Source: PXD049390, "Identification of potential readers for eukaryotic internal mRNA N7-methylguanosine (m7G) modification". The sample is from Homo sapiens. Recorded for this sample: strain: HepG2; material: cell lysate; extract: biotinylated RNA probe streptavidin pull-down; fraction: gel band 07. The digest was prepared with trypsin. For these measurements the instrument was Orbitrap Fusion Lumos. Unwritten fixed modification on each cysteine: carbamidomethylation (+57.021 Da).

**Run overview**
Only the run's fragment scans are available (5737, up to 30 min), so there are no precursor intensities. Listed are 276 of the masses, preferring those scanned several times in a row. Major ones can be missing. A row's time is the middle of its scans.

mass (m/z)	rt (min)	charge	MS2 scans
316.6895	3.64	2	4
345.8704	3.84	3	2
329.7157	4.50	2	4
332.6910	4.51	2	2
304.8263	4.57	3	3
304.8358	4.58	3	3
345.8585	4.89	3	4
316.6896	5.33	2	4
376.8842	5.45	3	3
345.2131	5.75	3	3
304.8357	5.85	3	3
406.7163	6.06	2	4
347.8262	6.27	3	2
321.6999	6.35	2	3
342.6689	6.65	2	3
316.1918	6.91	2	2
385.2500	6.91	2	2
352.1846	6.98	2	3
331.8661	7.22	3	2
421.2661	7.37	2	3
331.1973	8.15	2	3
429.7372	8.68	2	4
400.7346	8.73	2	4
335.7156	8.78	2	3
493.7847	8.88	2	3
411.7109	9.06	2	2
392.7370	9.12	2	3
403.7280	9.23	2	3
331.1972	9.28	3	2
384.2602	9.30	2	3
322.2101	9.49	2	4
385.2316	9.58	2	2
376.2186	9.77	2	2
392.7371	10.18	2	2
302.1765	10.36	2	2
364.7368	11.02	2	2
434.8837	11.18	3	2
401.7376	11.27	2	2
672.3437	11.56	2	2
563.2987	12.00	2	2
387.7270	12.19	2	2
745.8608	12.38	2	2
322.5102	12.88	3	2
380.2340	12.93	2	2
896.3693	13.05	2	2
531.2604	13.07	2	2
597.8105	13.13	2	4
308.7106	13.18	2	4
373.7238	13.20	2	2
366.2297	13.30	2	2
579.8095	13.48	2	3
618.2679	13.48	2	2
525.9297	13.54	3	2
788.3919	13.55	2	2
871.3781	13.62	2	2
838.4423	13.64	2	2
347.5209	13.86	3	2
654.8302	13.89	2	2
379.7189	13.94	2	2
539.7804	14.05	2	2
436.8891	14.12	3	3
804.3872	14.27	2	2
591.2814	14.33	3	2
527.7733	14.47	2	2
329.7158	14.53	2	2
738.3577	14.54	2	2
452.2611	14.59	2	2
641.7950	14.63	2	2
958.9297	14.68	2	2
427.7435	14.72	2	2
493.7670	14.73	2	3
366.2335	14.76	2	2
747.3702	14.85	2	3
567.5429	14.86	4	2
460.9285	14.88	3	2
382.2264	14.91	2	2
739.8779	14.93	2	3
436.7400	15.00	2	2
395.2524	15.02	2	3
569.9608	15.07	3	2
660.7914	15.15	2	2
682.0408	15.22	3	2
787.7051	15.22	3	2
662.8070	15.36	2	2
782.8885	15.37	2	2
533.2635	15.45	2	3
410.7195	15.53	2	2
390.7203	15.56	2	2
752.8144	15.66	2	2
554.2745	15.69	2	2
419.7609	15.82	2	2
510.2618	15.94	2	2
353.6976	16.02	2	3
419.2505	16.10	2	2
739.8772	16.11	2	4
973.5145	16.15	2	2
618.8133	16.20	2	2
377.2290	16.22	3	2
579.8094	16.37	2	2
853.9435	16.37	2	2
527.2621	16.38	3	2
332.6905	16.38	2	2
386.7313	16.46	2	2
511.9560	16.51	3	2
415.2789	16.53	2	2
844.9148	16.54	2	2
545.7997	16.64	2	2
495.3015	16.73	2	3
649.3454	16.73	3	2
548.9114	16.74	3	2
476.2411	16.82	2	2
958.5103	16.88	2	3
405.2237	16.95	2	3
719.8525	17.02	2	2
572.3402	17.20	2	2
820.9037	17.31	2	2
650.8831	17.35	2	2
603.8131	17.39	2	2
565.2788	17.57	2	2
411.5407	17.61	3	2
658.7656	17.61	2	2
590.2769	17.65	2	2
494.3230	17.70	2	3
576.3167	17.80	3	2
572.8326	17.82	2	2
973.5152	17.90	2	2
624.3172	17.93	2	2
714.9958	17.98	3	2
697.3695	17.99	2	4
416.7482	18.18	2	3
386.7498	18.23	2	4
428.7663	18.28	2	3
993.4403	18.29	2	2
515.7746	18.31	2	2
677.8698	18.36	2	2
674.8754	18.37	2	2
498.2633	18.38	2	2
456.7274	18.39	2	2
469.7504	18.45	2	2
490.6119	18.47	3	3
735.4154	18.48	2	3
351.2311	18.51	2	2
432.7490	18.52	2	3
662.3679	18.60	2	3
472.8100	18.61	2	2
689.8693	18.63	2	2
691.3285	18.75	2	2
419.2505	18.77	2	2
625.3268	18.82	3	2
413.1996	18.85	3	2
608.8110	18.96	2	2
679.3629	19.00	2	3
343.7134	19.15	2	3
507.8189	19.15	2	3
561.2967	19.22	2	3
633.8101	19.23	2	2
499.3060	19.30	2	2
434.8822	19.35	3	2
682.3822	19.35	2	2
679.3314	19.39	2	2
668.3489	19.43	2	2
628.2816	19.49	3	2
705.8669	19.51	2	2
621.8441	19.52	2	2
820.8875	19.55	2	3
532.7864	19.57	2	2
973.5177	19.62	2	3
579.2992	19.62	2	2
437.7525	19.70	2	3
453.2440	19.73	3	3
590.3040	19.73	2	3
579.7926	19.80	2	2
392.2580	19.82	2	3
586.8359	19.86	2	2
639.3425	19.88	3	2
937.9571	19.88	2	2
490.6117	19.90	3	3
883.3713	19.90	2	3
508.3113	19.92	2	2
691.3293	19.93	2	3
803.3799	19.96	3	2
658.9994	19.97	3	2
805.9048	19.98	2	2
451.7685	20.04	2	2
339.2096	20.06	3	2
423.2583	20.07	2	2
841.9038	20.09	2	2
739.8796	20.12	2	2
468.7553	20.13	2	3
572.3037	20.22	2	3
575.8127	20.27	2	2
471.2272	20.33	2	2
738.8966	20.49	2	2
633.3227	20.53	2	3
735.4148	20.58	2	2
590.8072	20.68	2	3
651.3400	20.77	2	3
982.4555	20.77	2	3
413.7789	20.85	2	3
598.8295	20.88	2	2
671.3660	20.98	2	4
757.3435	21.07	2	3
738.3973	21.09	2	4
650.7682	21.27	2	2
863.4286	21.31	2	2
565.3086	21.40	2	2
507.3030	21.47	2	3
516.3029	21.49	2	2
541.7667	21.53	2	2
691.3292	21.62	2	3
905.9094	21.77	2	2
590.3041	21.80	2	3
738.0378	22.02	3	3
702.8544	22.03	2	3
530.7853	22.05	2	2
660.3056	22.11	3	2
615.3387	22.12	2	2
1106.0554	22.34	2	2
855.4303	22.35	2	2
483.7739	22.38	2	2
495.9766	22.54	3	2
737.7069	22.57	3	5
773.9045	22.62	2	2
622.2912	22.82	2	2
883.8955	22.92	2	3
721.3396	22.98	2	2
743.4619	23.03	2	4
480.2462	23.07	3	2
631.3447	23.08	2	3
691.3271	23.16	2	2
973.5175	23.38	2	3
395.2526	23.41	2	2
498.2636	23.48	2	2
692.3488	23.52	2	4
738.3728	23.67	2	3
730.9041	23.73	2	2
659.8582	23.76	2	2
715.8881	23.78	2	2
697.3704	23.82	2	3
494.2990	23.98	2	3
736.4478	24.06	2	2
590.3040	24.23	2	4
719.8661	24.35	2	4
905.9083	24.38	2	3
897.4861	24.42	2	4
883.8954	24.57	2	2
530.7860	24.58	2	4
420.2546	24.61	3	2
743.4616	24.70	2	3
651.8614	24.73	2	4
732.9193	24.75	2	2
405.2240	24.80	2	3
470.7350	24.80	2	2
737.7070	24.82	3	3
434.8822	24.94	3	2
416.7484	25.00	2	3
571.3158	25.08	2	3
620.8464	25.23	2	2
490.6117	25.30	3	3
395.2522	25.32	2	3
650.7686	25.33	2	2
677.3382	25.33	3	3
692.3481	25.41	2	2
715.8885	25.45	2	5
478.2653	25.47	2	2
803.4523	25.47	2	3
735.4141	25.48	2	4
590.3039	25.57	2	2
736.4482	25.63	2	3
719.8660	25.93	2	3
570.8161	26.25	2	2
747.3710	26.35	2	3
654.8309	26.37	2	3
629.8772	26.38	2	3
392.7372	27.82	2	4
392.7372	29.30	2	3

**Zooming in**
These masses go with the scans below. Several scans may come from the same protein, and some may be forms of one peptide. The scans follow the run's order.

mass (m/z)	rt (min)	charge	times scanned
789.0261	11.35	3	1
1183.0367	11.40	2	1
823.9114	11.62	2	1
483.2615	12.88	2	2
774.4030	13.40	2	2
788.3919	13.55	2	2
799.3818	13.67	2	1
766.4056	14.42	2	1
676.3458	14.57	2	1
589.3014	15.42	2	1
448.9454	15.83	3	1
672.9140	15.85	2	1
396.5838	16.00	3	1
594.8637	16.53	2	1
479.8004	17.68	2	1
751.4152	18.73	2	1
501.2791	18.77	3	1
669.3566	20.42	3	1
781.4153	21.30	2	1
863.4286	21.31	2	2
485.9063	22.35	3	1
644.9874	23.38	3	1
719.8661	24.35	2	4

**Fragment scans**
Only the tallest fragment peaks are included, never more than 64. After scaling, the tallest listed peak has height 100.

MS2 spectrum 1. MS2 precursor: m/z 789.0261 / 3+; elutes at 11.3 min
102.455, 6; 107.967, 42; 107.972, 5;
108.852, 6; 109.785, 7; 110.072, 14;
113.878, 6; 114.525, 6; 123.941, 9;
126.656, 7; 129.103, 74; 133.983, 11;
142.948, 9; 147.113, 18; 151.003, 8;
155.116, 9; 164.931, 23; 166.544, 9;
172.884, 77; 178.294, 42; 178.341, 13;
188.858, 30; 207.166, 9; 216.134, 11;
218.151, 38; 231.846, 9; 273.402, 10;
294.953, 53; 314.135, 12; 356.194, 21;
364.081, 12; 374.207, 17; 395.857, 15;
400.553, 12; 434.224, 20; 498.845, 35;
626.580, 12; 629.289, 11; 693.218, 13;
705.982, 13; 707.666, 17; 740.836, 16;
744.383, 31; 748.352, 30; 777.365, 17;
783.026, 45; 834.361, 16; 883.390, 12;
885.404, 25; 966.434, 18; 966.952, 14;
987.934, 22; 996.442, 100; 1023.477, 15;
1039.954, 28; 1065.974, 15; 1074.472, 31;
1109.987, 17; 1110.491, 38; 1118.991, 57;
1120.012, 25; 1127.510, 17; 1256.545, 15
Identified fragments:
- y1 +K, 147.113
- y2 +A, 218.151
- y4 +SE, 434.224
- y7 +GQE, 748.352
- y8 +H, 885.404
- y10 +NQ, 1127.510
- y11 +E, 1256.545
- y16(2+), 883.390
- y18(2+) +PE, 996.442
- y19(2+) +S, 1039.954
- y21(2+) +SA, 1118.991
- b2 +KS, 216.134
- b4 +AS, 374.207
- b14(2+), 740.836
- b18(2+), 966.434
- b20(2+) +SE, 1074.472
- b21(2+) +A, 1109.987
- y1-18, 129.103
- y10-17, 1110.491
- y18-17(2+), 987.934
- b4-18, 356.194
- precursor-18(3+), 783.026
- internal SPE, 314.135
- immonium H, 110.072
Candidates:
  KSASPEVSEGHENQHGQESEAK (secure)

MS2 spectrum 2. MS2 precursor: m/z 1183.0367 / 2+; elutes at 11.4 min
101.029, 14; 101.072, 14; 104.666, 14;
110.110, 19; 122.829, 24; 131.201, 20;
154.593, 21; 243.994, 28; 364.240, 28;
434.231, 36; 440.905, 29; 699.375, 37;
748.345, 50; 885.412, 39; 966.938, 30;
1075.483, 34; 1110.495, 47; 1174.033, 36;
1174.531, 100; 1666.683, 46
The same neutral mass as scan 1, in a different charge state and at about the same time. The peaks in common include that scan's y4, y7 and y8.
Identified fragments:
- y4, 434.231
- y7 +GQE, 748.345
- y8 +H, 885.412
- y15, 1666.683
- y20(2+), 1075.483
- b7, 699.375
- y10-17, 1110.495
- precursor-18(2+), 1174.033
- precursor-17(2+), 1174.531
- immonium Q, 101.072
Candidates:
  KSASPEVSEGHENQHGQESEAK (uncertain)

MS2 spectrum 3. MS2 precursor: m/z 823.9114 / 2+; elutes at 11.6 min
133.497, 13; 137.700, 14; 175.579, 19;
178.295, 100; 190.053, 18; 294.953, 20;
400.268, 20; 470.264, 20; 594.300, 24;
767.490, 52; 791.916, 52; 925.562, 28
Identified fragments:
- y3 +PKR, 400.268
- y7, 767.490
- y9 +SA, 925.562
- b1 +(+42.01)-M(+15.99), 190.053
- precursor-64(2+), 791.916
Candidates:
  (+42.01)-M(+15.99)TENSTSAPAAKPKR (probable)

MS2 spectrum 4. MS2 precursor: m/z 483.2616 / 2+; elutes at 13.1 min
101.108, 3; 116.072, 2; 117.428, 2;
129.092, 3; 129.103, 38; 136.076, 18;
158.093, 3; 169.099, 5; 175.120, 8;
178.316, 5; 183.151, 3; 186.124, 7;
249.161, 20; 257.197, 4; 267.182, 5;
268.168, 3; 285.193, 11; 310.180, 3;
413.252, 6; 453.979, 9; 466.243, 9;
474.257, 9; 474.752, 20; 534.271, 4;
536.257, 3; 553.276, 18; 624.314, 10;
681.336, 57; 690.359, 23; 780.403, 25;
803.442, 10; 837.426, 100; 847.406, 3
Identified fragments:
- y1 +R, 175.120
- y4 +GSF, 466.243
- y5 +S, 553.276
- y6 +A, 624.314
- y7 +G, 681.336
- y8 +V, 780.403
- y9 +G, 837.426
- b2 +KG, 186.124
- b3 +V, 285.193
- b5 +GA, 413.252
- y1-17, 158.093
- b2-17, 169.099
- b3-18, 267.182
- b3-17, 268.168
- a1, 101.108
- a3, 257.197
- precursor-18(2+), 474.257
- precursor-17(2+), 474.752
Candidates:
  KGVGASGSFR (secure)

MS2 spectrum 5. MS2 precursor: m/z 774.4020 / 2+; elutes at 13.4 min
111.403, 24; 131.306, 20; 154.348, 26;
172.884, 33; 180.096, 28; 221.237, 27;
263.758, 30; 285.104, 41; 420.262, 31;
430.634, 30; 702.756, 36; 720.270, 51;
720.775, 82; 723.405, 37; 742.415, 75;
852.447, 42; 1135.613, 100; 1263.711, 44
Identified fragments:
- y7, 723.405
- y8 +E, 852.447
- y11 +PSV, 1135.613
- y12 +K, 1263.711
- b2 +HM(+15.99), 285.104
Candidates:
  HM(+15.99)KPSVEPAPPVSR (probable)

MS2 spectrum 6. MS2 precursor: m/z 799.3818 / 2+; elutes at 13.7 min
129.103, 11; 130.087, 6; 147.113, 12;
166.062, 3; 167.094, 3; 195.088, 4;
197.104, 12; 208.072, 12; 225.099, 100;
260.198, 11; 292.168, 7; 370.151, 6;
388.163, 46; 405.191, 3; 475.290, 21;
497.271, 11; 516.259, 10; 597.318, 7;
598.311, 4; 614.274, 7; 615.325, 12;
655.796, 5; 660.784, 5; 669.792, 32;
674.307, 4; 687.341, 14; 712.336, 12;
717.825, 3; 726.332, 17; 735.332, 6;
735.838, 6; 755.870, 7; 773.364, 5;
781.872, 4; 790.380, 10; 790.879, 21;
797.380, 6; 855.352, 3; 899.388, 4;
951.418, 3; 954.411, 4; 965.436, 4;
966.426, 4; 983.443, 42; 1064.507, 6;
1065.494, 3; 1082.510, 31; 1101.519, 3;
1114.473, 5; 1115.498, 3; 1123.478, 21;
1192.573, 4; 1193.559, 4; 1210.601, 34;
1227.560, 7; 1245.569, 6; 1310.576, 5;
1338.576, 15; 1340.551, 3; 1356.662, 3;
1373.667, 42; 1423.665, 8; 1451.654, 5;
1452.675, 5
Identified fragments:
- y1 +K, 147.113
- y2 +I, 260.198
- y4 +SQ, 475.290
- y7 +NAD(+21.98), 797.380
- y9 +GE, 983.443
- y10 +V, 1082.510
- y11 +K, 1210.601
- y12 +Y, 1373.667
- y12(2+), 687.341
- y13(2+) +H, 755.870
- b2 +SH, 225.099
- b3 +Y, 388.163
- b4 +K, 516.259
- b5 +V, 615.325
- b10, 1123.478
- b12 +SQ, 1338.576
- b12(2+), 669.792
- b13 +I, 1451.654
- b13(2+), 726.332
- y1-18, 129.103
- y1-17, 130.087
- y9-18, 965.436
- y9-17, 966.426
- y10-18, 1064.507
- y10-17, 1065.494
- b3-18, 370.151
- b5-18, 597.318
- b12-18(2+), 660.784
- b13-17(2+), 717.825
- a2, 197.104
- a12, 1310.576
- a13, 1423.665
- precursor-18(2+), 790.380
- precursor-17(2+), 790.879
- internal YK, 292.168
Candidates:
  SHYKVGENADSQIK + a sodium ion in place of a proton (+21.982 Da) (site open) (probable)

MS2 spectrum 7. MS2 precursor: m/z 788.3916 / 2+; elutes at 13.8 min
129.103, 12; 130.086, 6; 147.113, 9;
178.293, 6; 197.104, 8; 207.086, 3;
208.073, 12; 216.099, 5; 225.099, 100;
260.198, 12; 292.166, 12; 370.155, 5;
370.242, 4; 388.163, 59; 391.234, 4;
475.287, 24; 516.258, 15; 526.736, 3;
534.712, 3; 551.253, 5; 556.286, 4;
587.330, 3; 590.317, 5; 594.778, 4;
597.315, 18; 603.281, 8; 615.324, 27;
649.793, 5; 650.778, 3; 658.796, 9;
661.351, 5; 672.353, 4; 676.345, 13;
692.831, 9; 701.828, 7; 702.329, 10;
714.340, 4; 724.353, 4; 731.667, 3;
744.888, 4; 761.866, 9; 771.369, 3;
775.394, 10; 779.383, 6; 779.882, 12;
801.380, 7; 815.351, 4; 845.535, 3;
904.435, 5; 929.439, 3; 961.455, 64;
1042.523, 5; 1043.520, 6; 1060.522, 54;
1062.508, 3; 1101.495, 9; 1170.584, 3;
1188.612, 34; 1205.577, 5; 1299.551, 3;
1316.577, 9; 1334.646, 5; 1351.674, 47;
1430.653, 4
Compared with scan 6, this peptide measures about 21.98 Da lighter. The peaks in common include that scan's b2, b3, b4, b5, y1, y2 and y4. Moved by the same mass, divided by the ion's charge: scan 6's b10 to 1101.495, b12 to 1316.577, b12(2+) to 658.796, y7 to 775.394, y9 to 961.455.
Identified fragments:
- y1 +K, 147.113
- y2 +I, 260.198
- y4 +SQ, 475.287
- y5 +D, 590.317
- y6 +A, 661.351
- y7 +N, 775.394
- y8 +E, 904.435
- y9 +G, 961.455
- y10 +V, 1060.522
- y11 +K, 1188.612
- y12 +Y, 1351.674
- y12(2+), 676.345
- y13(2+) +H, 744.888
- b2 +SH, 225.099
- b3 +Y, 388.163
- b4 +K, 516.258
- b5 +V, 615.324
- b6 +G, 672.353
- b7 +E, 801.380
- b10 +NAD, 1101.495
- b10(2+), 551.253
- b11(2+) +S, 594.778
- b12 +Q, 1316.577
- b12(2+), 658.796
- y1-18, 129.103
- y1-17, 130.086
- y3-18, 370.242
- y10-18, 1042.523
- y10-17, 1043.520
- y12-17, 1334.646
- b2-18, 207.086
- b3-18, 370.155
- b5-18, 597.315
- b12-17, 1299.551
- b12-18(2+), 649.793
- a2, 197.104
- a5, 587.330
- precursor-18(2+), 779.383
- precursor-17(2+), 779.882
- internal SQ, 216.099
- internal YK, 292.166
- internal YKV, 391.234
Candidates:
  SHYKVGENADSQIK (secure)

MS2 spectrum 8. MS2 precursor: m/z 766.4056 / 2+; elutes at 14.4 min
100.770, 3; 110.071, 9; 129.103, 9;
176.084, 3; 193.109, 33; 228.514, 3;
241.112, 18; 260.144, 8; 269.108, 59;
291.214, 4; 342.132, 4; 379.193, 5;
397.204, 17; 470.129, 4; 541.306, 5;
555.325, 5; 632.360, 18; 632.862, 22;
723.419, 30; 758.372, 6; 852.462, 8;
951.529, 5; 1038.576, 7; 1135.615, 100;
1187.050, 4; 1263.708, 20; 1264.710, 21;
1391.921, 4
Relative to scan 5, the neutral mass is about 15.99 Da lighter. Shared peaks include scan 5's y7, y8, y11 and y12. Shifted by that mass: scan 5's b2 to 269.108.
Identified fragments:
- y5, 555.325
- y7 +PA, 723.419
- y8 +E, 852.462
- y9 +V, 951.529
- y11 +PS, 1135.615
- y12 +K, 1263.708
- y12(2+), 632.360
- b2 +HM, 269.108
- b3 +K, 397.204
- b3-18, 379.193
- a2, 241.112
- internal MK, 260.144
- immonium H, 110.071
- y12(2+) 13C, 632.862
- y12 13C, 1264.710
Candidates:
  HMKPSVEPAPPVSR (secure)

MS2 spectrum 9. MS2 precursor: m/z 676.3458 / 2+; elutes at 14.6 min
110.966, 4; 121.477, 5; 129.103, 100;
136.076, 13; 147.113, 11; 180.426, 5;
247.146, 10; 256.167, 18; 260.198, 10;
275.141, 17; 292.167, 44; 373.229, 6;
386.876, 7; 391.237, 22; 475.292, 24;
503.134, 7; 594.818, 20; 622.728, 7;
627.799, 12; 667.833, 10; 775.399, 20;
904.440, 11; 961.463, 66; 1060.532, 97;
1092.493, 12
Compared with scan 7, this peptide measures about 224.09 Da lighter. Shared peaks include scan 7's y1, y2, y4, y7, y8, y9 and y10. Moved by the same mass: scan 7's b4 to 292.167 (b2 here), b5 to 391.237 (b3 here), b12 to 1092.493 (b10 here).
Identified fragments:
- y1 +K, 147.113
- y2 +I, 260.198
- y4 +SQ, 475.292
- y7 +NAD, 775.399
- y8 +E, 904.440
- y9 +G, 961.463
- y10 +V, 1060.532
- y11(2+) +K, 594.818
- b2 +YK, 292.167
- b3 +V, 391.237
- b10, 1092.493
- y1-18, 129.103
- b2-17, 275.141
- b3-18, 373.229
- precursor-17(2+), 667.833
- immonium Y, 136.076
Candidates:
  YKVGENADSQIK (secure)

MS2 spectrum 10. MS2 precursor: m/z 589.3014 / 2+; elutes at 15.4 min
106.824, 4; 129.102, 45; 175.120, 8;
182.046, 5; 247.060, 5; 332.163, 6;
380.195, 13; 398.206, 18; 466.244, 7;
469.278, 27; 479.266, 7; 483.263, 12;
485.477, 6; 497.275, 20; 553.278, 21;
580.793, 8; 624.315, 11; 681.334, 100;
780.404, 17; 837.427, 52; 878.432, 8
Against scan 4, this peptide measures about 212.08 Da heavier. The peaks in common include that scan's y1, y4, y5, y6, y7, y8 and y9. Moved by the same mass: that scan's b2 to 398.206 (b4 here), b3 to 497.275 (b5 here).
Identified fragments:
- y1 +R, 175.120
- y4 +GSF, 466.244
- y5 +S, 553.278
- y6 +A, 624.315
- y7 +G, 681.334
- y8 +V, 780.404
- y9 +G, 837.427
- y10(2+) +K, 483.263
- b4, 398.206
- b5 +V, 497.275
- y7-18(2+), 332.163
- b4-18, 380.195
- b5-18, 479.266
- a5, 469.278
- precursor-17(2+), 580.793
Candidates:
  (-17.03)-QTKGVGASGSFR (secure)

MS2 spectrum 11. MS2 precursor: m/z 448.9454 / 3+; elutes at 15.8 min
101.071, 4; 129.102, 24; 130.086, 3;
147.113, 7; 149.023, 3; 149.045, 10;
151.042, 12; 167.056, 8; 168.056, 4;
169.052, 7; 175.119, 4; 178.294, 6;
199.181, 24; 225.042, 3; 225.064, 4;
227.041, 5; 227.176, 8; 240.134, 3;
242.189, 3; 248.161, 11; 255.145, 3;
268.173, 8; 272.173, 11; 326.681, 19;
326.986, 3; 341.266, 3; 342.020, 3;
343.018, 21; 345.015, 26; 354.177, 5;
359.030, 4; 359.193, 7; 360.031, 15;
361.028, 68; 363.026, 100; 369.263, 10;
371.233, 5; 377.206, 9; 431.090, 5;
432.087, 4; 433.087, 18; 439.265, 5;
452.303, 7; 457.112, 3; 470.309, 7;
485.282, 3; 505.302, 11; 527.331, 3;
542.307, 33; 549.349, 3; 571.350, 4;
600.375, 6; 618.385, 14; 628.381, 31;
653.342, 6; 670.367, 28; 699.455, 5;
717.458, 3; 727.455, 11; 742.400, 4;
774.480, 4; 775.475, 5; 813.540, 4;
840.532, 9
Identified fragments:
- y1 +K, 147.113
- y2 +T, 248.161
- y3 +Q(+0.98), 377.206
- y4 +K, 505.302
- y5 +L, 618.385
- y6 +V, 717.458
- y7 +G, 774.480
- b3 +RLV, 369.263
- b4 +T, 470.309
- b5 +T, 571.350
- b6 +G, 628.381
- b7 +V, 727.455
- b8 +L, 840.532
- b10(2+) +KQ(+0.98), 549.349
- y1-18, 129.102
- y1-17, 130.086
- y3-18, 359.193
- y5-18, 600.375
- y6-18, 699.455
- b4-18, 452.303
- a3, 341.266
- internal LKQ(+0.98), 371.233
Candidates:
  RLVTTGVLKQ(+0.98)TK (secure)

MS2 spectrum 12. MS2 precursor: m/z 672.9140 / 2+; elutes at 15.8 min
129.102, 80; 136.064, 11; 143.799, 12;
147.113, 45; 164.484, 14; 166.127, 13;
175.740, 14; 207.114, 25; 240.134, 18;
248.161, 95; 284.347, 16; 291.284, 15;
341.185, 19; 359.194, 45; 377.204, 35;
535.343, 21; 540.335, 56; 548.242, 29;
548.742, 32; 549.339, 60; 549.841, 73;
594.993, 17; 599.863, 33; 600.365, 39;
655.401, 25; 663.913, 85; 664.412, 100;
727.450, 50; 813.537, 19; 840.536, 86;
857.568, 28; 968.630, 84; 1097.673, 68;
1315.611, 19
Same neutral mass as scan 11, in a different charge state and at about the same time. The peaks in common include that scan's b7, b8, b10(2+), y1, y2 and y3.
Identified fragments:
- y1 +K, 147.113
- y2 +T, 248.161
- y3 +Q(+0.98), 377.204
- b7, 727.450
- b8 +L, 840.536
- b9 +K, 968.630
- b10 +Q(+0.98), 1097.673
- b10(2+), 549.339
- b11(2+) +T, 599.863
- y1-18, 129.102
- y3-18, 359.194
- b10-18(2+), 540.335
- precursor-18(2+), 663.913
- b10(2+) 13C, 549.841
- b11(2+) 13C, 600.365
- precursor-18(2+) 13C, 664.412
Candidates:
  RLVTTGVLKQ(+0.98)TK (probable)

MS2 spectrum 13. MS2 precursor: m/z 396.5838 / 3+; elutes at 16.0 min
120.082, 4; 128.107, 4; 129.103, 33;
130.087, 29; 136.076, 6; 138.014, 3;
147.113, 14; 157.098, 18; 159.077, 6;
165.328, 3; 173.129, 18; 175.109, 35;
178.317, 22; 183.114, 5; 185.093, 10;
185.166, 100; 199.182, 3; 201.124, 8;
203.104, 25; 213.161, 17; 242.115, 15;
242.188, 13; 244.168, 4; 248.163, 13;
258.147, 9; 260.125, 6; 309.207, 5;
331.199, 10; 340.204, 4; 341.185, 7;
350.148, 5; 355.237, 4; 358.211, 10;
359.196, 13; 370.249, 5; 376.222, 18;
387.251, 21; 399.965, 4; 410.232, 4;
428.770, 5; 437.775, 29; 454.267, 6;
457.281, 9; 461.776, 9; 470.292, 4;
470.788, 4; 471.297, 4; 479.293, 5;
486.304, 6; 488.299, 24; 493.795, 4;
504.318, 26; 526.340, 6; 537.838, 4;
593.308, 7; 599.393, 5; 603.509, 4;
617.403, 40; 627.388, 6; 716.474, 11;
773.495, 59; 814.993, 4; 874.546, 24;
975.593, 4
Against scan 11, the neutral mass is about 157.08 Da lighter. Recurring here: scan 11's y1 and y2. Shifted by that mass: scan 11's y7 to 617.403 (y5 here).
Identified fragments:
- y1 +K, 147.113
- y2 +T, 248.163
- y3 +Q, 376.222
- y4 +K, 504.318
- y5 +L, 617.403
- y5(2+), 309.207
- y6 +V, 716.474
- y7 +G, 773.495
- y7(2+), 387.251
- y8 +T, 874.546
- y8(2+), 437.775
- y9 +T, 975.593
- y9(2+), 488.299
- y10(2+) +V, 537.838
- b2 +LV, 213.161
- y1-18, 129.103
- y1-17, 130.087
- y3-18, 358.211
- y3-17, 359.196
- y4-18, 486.304
- y5-18, 599.393
- y8-18(2+), 428.770
- y9-18(2+), 479.293
- b5-18, 454.267
- a2, 185.166
- internal GV, 157.098
- internal TG, 159.077
- internal VT-28, 173.129
- internal TT-28, 175.109
- internal VT-18, 183.114
- internal TT-18, 185.093
- internal VT, 201.124
- internal TT, 203.104
- internal TTG-18, 242.115
- internal LK, 242.188
- internal TGV, 258.147
- internal TTG, 260.125
- internal LKQ, 370.249
- internal LKQT, 471.297
Candidates:
  LVTTGVLKQTK (secure)

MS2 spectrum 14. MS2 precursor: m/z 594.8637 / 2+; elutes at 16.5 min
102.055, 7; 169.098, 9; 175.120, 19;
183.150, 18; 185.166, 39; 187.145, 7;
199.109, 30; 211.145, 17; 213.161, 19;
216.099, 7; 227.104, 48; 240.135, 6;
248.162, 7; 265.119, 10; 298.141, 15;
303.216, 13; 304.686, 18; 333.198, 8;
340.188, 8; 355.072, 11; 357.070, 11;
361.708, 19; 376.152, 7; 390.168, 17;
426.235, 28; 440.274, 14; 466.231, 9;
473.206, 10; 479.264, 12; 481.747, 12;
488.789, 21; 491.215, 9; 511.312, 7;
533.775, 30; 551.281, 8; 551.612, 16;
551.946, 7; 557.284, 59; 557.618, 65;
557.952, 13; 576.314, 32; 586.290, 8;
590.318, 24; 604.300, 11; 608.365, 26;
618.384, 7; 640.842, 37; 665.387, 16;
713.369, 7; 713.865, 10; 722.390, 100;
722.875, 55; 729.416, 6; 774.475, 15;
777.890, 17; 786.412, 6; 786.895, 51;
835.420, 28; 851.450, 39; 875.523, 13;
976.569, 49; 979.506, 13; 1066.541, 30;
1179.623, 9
Identified fragments:
- y2 +TK, 248.162
- y5 +LKQ(+0.98), 618.384
- y7 +GV, 774.475
- y8 +T, 875.523
- y9 +T, 976.569
- y9(2+), 488.789
- b2 +LV, 213.161
- a2, 185.166
Candidates:
  LVTTGVLKQ(+0.98)TK (outside chance)

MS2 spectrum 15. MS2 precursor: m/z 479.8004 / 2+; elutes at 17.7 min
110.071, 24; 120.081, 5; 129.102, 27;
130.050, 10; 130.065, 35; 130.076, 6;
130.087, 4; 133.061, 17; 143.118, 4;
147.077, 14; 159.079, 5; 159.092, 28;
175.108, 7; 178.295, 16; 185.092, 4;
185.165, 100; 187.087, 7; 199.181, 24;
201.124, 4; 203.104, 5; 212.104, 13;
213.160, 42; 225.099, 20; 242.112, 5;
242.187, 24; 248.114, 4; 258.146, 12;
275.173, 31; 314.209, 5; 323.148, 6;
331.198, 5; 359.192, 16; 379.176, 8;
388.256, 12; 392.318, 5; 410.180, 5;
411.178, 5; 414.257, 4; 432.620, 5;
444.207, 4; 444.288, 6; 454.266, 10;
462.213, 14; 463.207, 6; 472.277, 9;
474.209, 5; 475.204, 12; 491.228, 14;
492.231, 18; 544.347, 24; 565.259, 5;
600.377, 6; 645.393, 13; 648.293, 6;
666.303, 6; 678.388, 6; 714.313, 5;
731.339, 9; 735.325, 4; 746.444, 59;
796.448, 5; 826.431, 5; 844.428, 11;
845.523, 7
Compared with scan 13, the neutral mass is about 229.14 Da lighter. Recurring here: scan 13's b2. Shifted by that mass: scan 13's y3 to 147.077 (y1 here), y4 to 275.173 (y2 here), y5 to 388.256 (y3 here), y7 to 544.347 (y5 here), y8 to 645.393 (y6 here).
Identified fragments:
- y1 +Q, 147.077
- y2 +K, 275.173
- y3 +L, 388.256
- y5 +GV, 544.347
- y6 +T, 645.393
- y7 +T, 746.444
- b2 +LV, 213.160
- b3 +T, 314.209
- b5 +TG, 472.277
- y1-17, 130.050
- y2-17, 258.146
- y8-18(2+), 414.257
- b5-18, 454.266
- a2, 185.165
- internal TG, 159.079
- internal TT-28, 175.108
- internal TT-18, 185.092
- internal VT, 201.124
- internal TT, 203.104
- internal LK, 242.187
- internal VTTG, 359.192
Candidates:
  LVTTGVLKQ (secure)

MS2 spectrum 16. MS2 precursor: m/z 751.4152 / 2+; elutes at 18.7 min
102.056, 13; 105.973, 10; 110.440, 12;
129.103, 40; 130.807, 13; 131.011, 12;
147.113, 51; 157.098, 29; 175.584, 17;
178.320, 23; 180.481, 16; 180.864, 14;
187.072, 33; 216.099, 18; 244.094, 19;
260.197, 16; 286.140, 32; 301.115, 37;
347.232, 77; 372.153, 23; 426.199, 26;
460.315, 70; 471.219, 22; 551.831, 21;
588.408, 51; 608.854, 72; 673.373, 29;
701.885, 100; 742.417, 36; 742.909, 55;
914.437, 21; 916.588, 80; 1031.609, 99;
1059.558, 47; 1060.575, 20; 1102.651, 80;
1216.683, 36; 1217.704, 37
Identified fragments:
- y1 +K, 147.113
- y2 +I, 260.197
- y3 +S, 347.232
- y4 +L, 460.315
- y5 +K, 588.408
- y8 +SQI, 916.588
- y9 +D, 1031.609
- y10 +A, 1102.651
- y10(2+), 551.831
- y11 +N, 1216.683
- y11(2+), 608.854
- y12(2+) +E, 673.373
- y13(2+) +G, 701.885
- b2 +VG, 157.098
- b3 +E, 286.140
- b5 +NA, 471.219
- b9, 914.437
- a2, 129.103
- precursor-18(2+), 742.417
- precursor-17(2+), 742.909
- internal GE, 187.072
- internal SQ, 216.099
- internal EN, 244.094
- internal GEN, 301.115
- internal GENA, 372.153
- immonium E, 102.056
Candidates:
  VGENADSQIKLSIK (secure)

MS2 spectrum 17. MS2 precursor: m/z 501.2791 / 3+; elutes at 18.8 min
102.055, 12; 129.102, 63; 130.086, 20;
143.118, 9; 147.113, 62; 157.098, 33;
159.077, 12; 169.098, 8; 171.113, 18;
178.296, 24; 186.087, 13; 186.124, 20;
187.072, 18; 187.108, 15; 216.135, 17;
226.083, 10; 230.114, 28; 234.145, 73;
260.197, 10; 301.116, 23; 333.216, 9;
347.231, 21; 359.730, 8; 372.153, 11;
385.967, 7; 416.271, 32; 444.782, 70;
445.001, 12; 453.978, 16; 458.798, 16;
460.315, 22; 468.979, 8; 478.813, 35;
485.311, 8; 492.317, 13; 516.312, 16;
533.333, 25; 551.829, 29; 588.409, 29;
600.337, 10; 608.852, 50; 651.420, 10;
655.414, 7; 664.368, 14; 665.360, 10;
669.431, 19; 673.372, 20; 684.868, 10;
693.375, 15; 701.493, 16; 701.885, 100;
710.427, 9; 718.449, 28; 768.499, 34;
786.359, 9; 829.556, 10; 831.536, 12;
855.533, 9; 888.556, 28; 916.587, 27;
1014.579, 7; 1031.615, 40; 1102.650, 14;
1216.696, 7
Same neutral mass as scan 16, at another charge and at about the same time. Recurring here: scan 16's y8, y9, y10, y10(2+), y11, y11(2+), y12(2+) and y13(2+).
Identified fragments:
- y1 +K, 147.113
- y2 +I, 260.197
- y3 +S, 347.231
- y4 +L, 460.315
- y5 +K, 588.409
- y6 +I, 701.493
- y7 +Q, 829.556
- y8 +S, 916.587
- y8(2+), 458.798
- y9 +D, 1031.615
- y9(2+), 516.312
- y10 +A, 1102.650
- y10(2+), 551.829
- y11 +N, 1216.696
- y11(2+), 608.852
- y12(2+) +E, 673.372
- y13(2+) +G, 701.885
- b2 +VG, 157.098
- y1-17, 130.086
- y9-17, 1014.579
- y11-17(2+), 600.337
- y12-18(2+), 664.368
- y13-17(2+), 693.375
- a2, 129.102
- internal GE-28, 159.077
- internal NA, 186.087
- internal GE, 187.072
- internal GEN, 301.116
- internal GENA, 372.153
- immonium E, 102.055
Candidates:
  VGENADSQIKLSIK (secure)

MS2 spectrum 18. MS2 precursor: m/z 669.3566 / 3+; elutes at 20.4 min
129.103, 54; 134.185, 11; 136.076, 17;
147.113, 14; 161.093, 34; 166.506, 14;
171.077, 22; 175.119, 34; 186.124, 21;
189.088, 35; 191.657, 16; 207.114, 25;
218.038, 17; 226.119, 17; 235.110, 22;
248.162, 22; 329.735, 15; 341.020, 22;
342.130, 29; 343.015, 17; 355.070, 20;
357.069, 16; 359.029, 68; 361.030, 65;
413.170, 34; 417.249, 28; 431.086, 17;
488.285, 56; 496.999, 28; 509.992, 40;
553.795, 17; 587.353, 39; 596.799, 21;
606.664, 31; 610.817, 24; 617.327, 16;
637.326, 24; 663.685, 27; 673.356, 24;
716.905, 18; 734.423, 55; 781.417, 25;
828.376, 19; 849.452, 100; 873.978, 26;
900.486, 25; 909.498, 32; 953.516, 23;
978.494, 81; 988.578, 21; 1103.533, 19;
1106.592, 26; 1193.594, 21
Identified fragments:
- y1 +R, 175.119
- y3 +LE, 417.249
- y4 +A, 488.285
- y5 +V, 587.353
- y6 +F, 734.423
- y7 +D, 849.452
- y8 +E, 978.494
- y9 +K, 1106.592
- y9(2+), 553.795
- y10(2+) +N, 610.817
- y12(2+) +VI, 716.905
- y13(2+) +E, 781.417
- y15(2+) +GK, 873.978
- y16(2+) +A, 909.498
- y16(3+), 606.664
- b2 +TS, 189.088
- b7, 673.356
- b9 +IN, 900.486
- b2-18, 171.077
- a2, 161.093
- precursor-17(3+), 663.685
- internal GK, 186.124
Candidates:
  TSAGKEVINKEDFVALER (secure)

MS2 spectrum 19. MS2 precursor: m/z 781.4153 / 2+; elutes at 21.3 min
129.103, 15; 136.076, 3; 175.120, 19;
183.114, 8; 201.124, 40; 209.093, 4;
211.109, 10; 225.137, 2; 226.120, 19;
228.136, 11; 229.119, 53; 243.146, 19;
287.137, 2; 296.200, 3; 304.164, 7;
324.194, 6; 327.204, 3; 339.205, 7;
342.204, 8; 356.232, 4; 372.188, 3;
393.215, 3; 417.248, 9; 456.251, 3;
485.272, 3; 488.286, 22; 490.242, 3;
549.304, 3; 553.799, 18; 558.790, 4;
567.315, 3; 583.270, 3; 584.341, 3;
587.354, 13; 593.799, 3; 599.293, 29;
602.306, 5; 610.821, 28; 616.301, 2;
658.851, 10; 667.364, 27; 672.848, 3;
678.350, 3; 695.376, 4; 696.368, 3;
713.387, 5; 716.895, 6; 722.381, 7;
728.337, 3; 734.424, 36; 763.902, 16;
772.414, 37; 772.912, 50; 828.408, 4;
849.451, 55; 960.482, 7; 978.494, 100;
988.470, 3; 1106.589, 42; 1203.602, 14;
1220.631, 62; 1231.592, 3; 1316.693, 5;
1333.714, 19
Against scan 18, this peptide measures about 444.23 Da lighter. The peaks in common include scan 18's y5, y6, y7, y8, y9, y9(2+), y10(2+) and y12(2+). Moved by the same mass: scan 18's b7 to 229.119 (b2 here), b9 to 456.251 (b4 here).
Identified fragments:
- y1 +R, 175.120
- y2 +E, 304.164
- y3 +L, 417.248
- y4 +A, 488.286
- y5 +V, 587.354
- y6 +F, 734.424
- y7 +D, 849.451
- y8 +E, 978.494
- y9 +K, 1106.589
- y9(2+), 553.799
- y10 +N, 1220.631
- y10(2+), 610.821
- y11 +I, 1333.714
- y11(2+), 667.364
- y12(2+) +V, 716.895
- b2 +EV, 229.119
- b3 +I, 342.204
- b4 +N, 456.251
- b5 +K, 584.341
- b6 +E, 713.387
- b7 +D, 828.408
- y2-17, 287.137
- y8-18, 960.482
- y10-17, 1203.602
- y10-17(2+), 602.306
- y11-17, 1316.693
- y11-17(2+), 658.851
- b2-18, 211.109
- b3-18, 324.194
- b5-17, 567.315
- b6-18, 695.376
- a2, 201.124
- precursor-18(2+), 772.414
- precursor-17(2+), 772.912
- internal IN, 228.136
- internal NK, 243.146
- internal VIN, 327.204
- internal INK, 356.232
- internal NKE, 372.188
- internal INKE, 485.272
Candidates:
  EVINKEDFVALER (secure)

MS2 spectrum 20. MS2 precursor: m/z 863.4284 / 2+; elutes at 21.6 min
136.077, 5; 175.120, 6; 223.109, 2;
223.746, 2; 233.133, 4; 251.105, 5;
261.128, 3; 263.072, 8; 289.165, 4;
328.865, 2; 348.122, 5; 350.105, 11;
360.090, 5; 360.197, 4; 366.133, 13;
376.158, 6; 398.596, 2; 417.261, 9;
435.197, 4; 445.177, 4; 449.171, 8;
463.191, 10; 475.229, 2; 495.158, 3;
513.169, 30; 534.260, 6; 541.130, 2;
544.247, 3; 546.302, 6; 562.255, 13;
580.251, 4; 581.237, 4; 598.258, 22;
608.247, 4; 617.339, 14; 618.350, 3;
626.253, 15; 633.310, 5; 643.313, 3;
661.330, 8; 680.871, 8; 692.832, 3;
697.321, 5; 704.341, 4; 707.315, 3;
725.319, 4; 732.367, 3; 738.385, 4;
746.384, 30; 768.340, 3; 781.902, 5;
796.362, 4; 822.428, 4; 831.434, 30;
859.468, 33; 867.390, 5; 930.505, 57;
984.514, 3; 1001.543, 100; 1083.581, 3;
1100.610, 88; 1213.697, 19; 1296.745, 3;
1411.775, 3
Identified fragments:
- y1 +R, 175.120
- y2 +N, 289.165
- y3 +K, 417.261
- y4 +E, 546.302
- y5 +A, 617.339
- y6 +Q(+0.98), 746.384
- y7 +I, 859.468
- y8 +A, 930.505
- y9 +A, 1001.543
- y10 +V, 1100.610
- y11 +I, 1213.697
- y12(2+) +M(+15.99), 680.871
- y13(2+) +D, 738.385
- y14(2+) +S, 781.902
- b2 +YS, 251.105
- b3 +D, 366.133
- b4 +M(+15.99), 513.169
- b5 +I, 626.253
- b6 +V, 725.319
- b7 +A, 796.362
- b8 +A, 867.390
- y9-17, 984.514
- y10-17, 1083.581
- b3-18, 348.122
- b4-64, 449.171
- b4-18, 495.158
- b5-64, 562.255
- b5-18, 608.247
- b6-18, 707.315
- a2, 223.109
- a5, 598.258
- precursor-64(2+), 831.434
- internal M(+15.99)I-28, 233.133
- internal M(+15.99)I, 261.128
- internal DM(+15.99), 263.072
- internal SDM(+15.99), 350.105
- internal M(+15.99)IV, 360.197
- internal DM(+15.99)I, 376.158
- internal SDM(+15.99)I, 463.191
- internal DM(+15.99)IV, 475.229
- immonium Y, 136.077
Candidates:
  YSDM(+15.99)IVAAIQ(+0.98)AEKNR (secure)

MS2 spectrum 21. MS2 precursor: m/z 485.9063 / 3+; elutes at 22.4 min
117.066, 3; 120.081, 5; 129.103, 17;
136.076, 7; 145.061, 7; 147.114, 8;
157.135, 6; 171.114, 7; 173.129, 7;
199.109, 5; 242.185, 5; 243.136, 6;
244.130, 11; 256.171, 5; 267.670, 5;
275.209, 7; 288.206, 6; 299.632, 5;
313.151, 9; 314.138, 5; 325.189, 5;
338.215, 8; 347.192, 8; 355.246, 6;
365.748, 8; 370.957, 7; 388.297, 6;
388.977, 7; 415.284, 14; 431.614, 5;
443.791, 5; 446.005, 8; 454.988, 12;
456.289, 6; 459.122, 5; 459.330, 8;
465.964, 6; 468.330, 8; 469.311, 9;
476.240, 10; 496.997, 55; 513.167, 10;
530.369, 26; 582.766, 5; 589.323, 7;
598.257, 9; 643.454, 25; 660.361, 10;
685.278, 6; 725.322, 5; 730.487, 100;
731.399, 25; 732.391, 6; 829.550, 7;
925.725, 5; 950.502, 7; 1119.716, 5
Against scan 20, the neutral mass is about 270.15 Da lighter. Shared peaks include scan 20's b4 and b6. Moved by the same mass: scan 20's y3 to 147.114 (y1 here), y5 to 347.192 (y3 here), y6 to 476.240 (y4 here), y7 to 589.323 (y5 here), y8 to 660.361 (y6 here).
Identified fragments:
- y1 +K, 147.114
- y3 +AE, 347.192
- y4 +Q(+0.98), 476.240
- y5 +I, 589.323
- y6 +A, 660.361
- y7 +A, 731.399
- b4, 513.167
- b6 +IV, 725.322
- y1-18, 129.103
- immonium Y, 136.076
Candidates:
  YSDM(+15.99)IVAAIQ(+0.98)AEK (probable)

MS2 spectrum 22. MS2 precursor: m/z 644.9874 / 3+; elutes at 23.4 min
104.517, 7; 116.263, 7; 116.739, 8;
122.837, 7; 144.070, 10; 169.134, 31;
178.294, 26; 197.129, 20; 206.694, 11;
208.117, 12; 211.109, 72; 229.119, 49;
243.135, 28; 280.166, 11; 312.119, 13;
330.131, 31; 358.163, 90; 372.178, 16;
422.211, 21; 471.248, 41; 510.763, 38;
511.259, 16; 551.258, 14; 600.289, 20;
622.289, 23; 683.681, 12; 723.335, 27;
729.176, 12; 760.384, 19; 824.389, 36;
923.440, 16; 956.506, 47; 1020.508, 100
Identified fragments:
- y4, 422.211
- y5 +E, 551.258
- y6 +A, 622.289
- y7 +T, 723.335
- y8 +T, 824.389
- y9 +V, 923.440
- y10 +P, 1020.508
- y10(2+), 510.763
- b2 +(+42.01)-SV, 229.119
- b3 +E, 358.163
- b4 +L, 471.248
- b5 +E, 600.289
- y8-64, 760.384
- y10-64, 956.506
- b2-18, 211.109
- internal PV-28, 169.134
- internal PV, 197.129
- internal EL, 243.135
- internal EEA-18, 312.119
- internal EEA, 330.131
- internal ELE, 372.178
Candidates:
  (+42.01)-SVELEEALPVTTAEGM(+15.99)AK (secure)

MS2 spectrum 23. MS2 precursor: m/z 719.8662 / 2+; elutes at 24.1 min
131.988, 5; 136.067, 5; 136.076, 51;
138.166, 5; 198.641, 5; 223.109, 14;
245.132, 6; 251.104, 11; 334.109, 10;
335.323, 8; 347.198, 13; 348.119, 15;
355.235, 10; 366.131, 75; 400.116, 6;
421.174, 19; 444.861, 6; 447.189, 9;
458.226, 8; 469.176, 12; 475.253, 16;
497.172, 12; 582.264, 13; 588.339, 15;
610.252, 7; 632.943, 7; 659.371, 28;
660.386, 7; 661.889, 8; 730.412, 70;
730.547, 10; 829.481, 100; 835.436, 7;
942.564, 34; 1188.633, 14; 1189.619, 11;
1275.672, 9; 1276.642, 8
Identified fragments:
- y3 +AEK, 347.198
- y4 +Q, 475.253
- y5 +I, 588.339
- y6 +A, 659.371
- y7 +A, 730.412
- y8 +V, 829.481
- y9 +I, 942.564
- y11 +DM, 1188.633
- y12 +S, 1275.672
- b2 +YS, 251.104
- b3 +D, 366.131
- b4 +M, 497.172
- b5 +I, 610.252
- y4-17, 458.226
- b3-18, 348.119
- a2, 223.109
- a4, 469.176
- a5, 582.264
- internal MI, 245.132
- internal SDM, 334.109
- internal IVAA, 355.235
- internal SDMI, 447.189
- immonium Y, 136.076
Candidates:
  YSDMIVAAIQAEK (secure)

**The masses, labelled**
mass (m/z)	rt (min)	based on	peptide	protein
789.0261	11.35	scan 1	KSASPEVSEGHENQHGQESEAK	RNASEH1
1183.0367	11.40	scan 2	KSASPEVSEGHENQHGQESEAK (uncertain)	RNASEH1, if the peptide is right
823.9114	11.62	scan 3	(+42.01)-M(+15.99)TENSTSAPAAKPKR	H1-0
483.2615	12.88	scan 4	KGVGASGSFR	H1-0
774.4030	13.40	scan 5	HM(+15.99)KPSVEPAPPVSR	RNASEH1
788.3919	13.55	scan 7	SHYKVGENADSQIK	H1-0
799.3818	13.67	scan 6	SHYKVGENADSQIK plus a sodium ion in place of a proton (+21.982 Da), site not determined	H1-0
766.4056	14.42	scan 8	HMKPSVEPAPPVSR	RNASEH1
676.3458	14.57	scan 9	YKVGENADSQIK	H1-0
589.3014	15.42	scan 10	(-17.03)-QTKGVGASGSFR	H1-0
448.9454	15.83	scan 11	RLVTTGVLKQ(+0.98)TK	H1-0
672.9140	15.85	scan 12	RLVTTGVLKQ(+0.98)TK	H1-0
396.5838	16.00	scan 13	LVTTGVLKQTK	H1-0
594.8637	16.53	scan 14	LVTTGVLKQ(+0.98)TK (only a guess)	H1-0, if the peptide is right
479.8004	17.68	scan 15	LVTTGVLKQ	H1-0
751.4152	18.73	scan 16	VGENADSQIKLSIK	H1-0
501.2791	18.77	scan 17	VGENADSQIKLSIK	H1-0
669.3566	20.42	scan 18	TSAGKEVINKEDFVALER	RNASEH1
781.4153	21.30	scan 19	EVINKEDFVALER	RNASEH1
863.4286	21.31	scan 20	YSDM(+15.99)IVAAIQ(+0.98)AEKNR	H1-0
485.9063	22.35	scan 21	YSDM(+15.99)IVAAIQ(+0.98)AEK	H1-0
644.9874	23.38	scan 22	(+42.01)-SVELEEALPVTTAEGM(+15.99)AK	H1-10
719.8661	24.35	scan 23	YSDMIVAAIQAEK	H1-0

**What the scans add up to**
- Scans 1, 5, 8, 18 and 19: 4 peptides of Ribonuclease H1 (RNASEH1, O60930). These scans cover residues 73-94, 117-130 and 232-249 of its 286 residues. Scan 2 may belong here too.
- Scans 3, 4, 6, 7, 9, 10, 11, 12, 13, 15, 16, 17, 20, 21 and 23: 11 peptides of Histone H1.0 (H1-0, P07305). These scans cover residues 1-15, 28-42 and 56-94 of its 194 residues. Scan 14 may belong here too.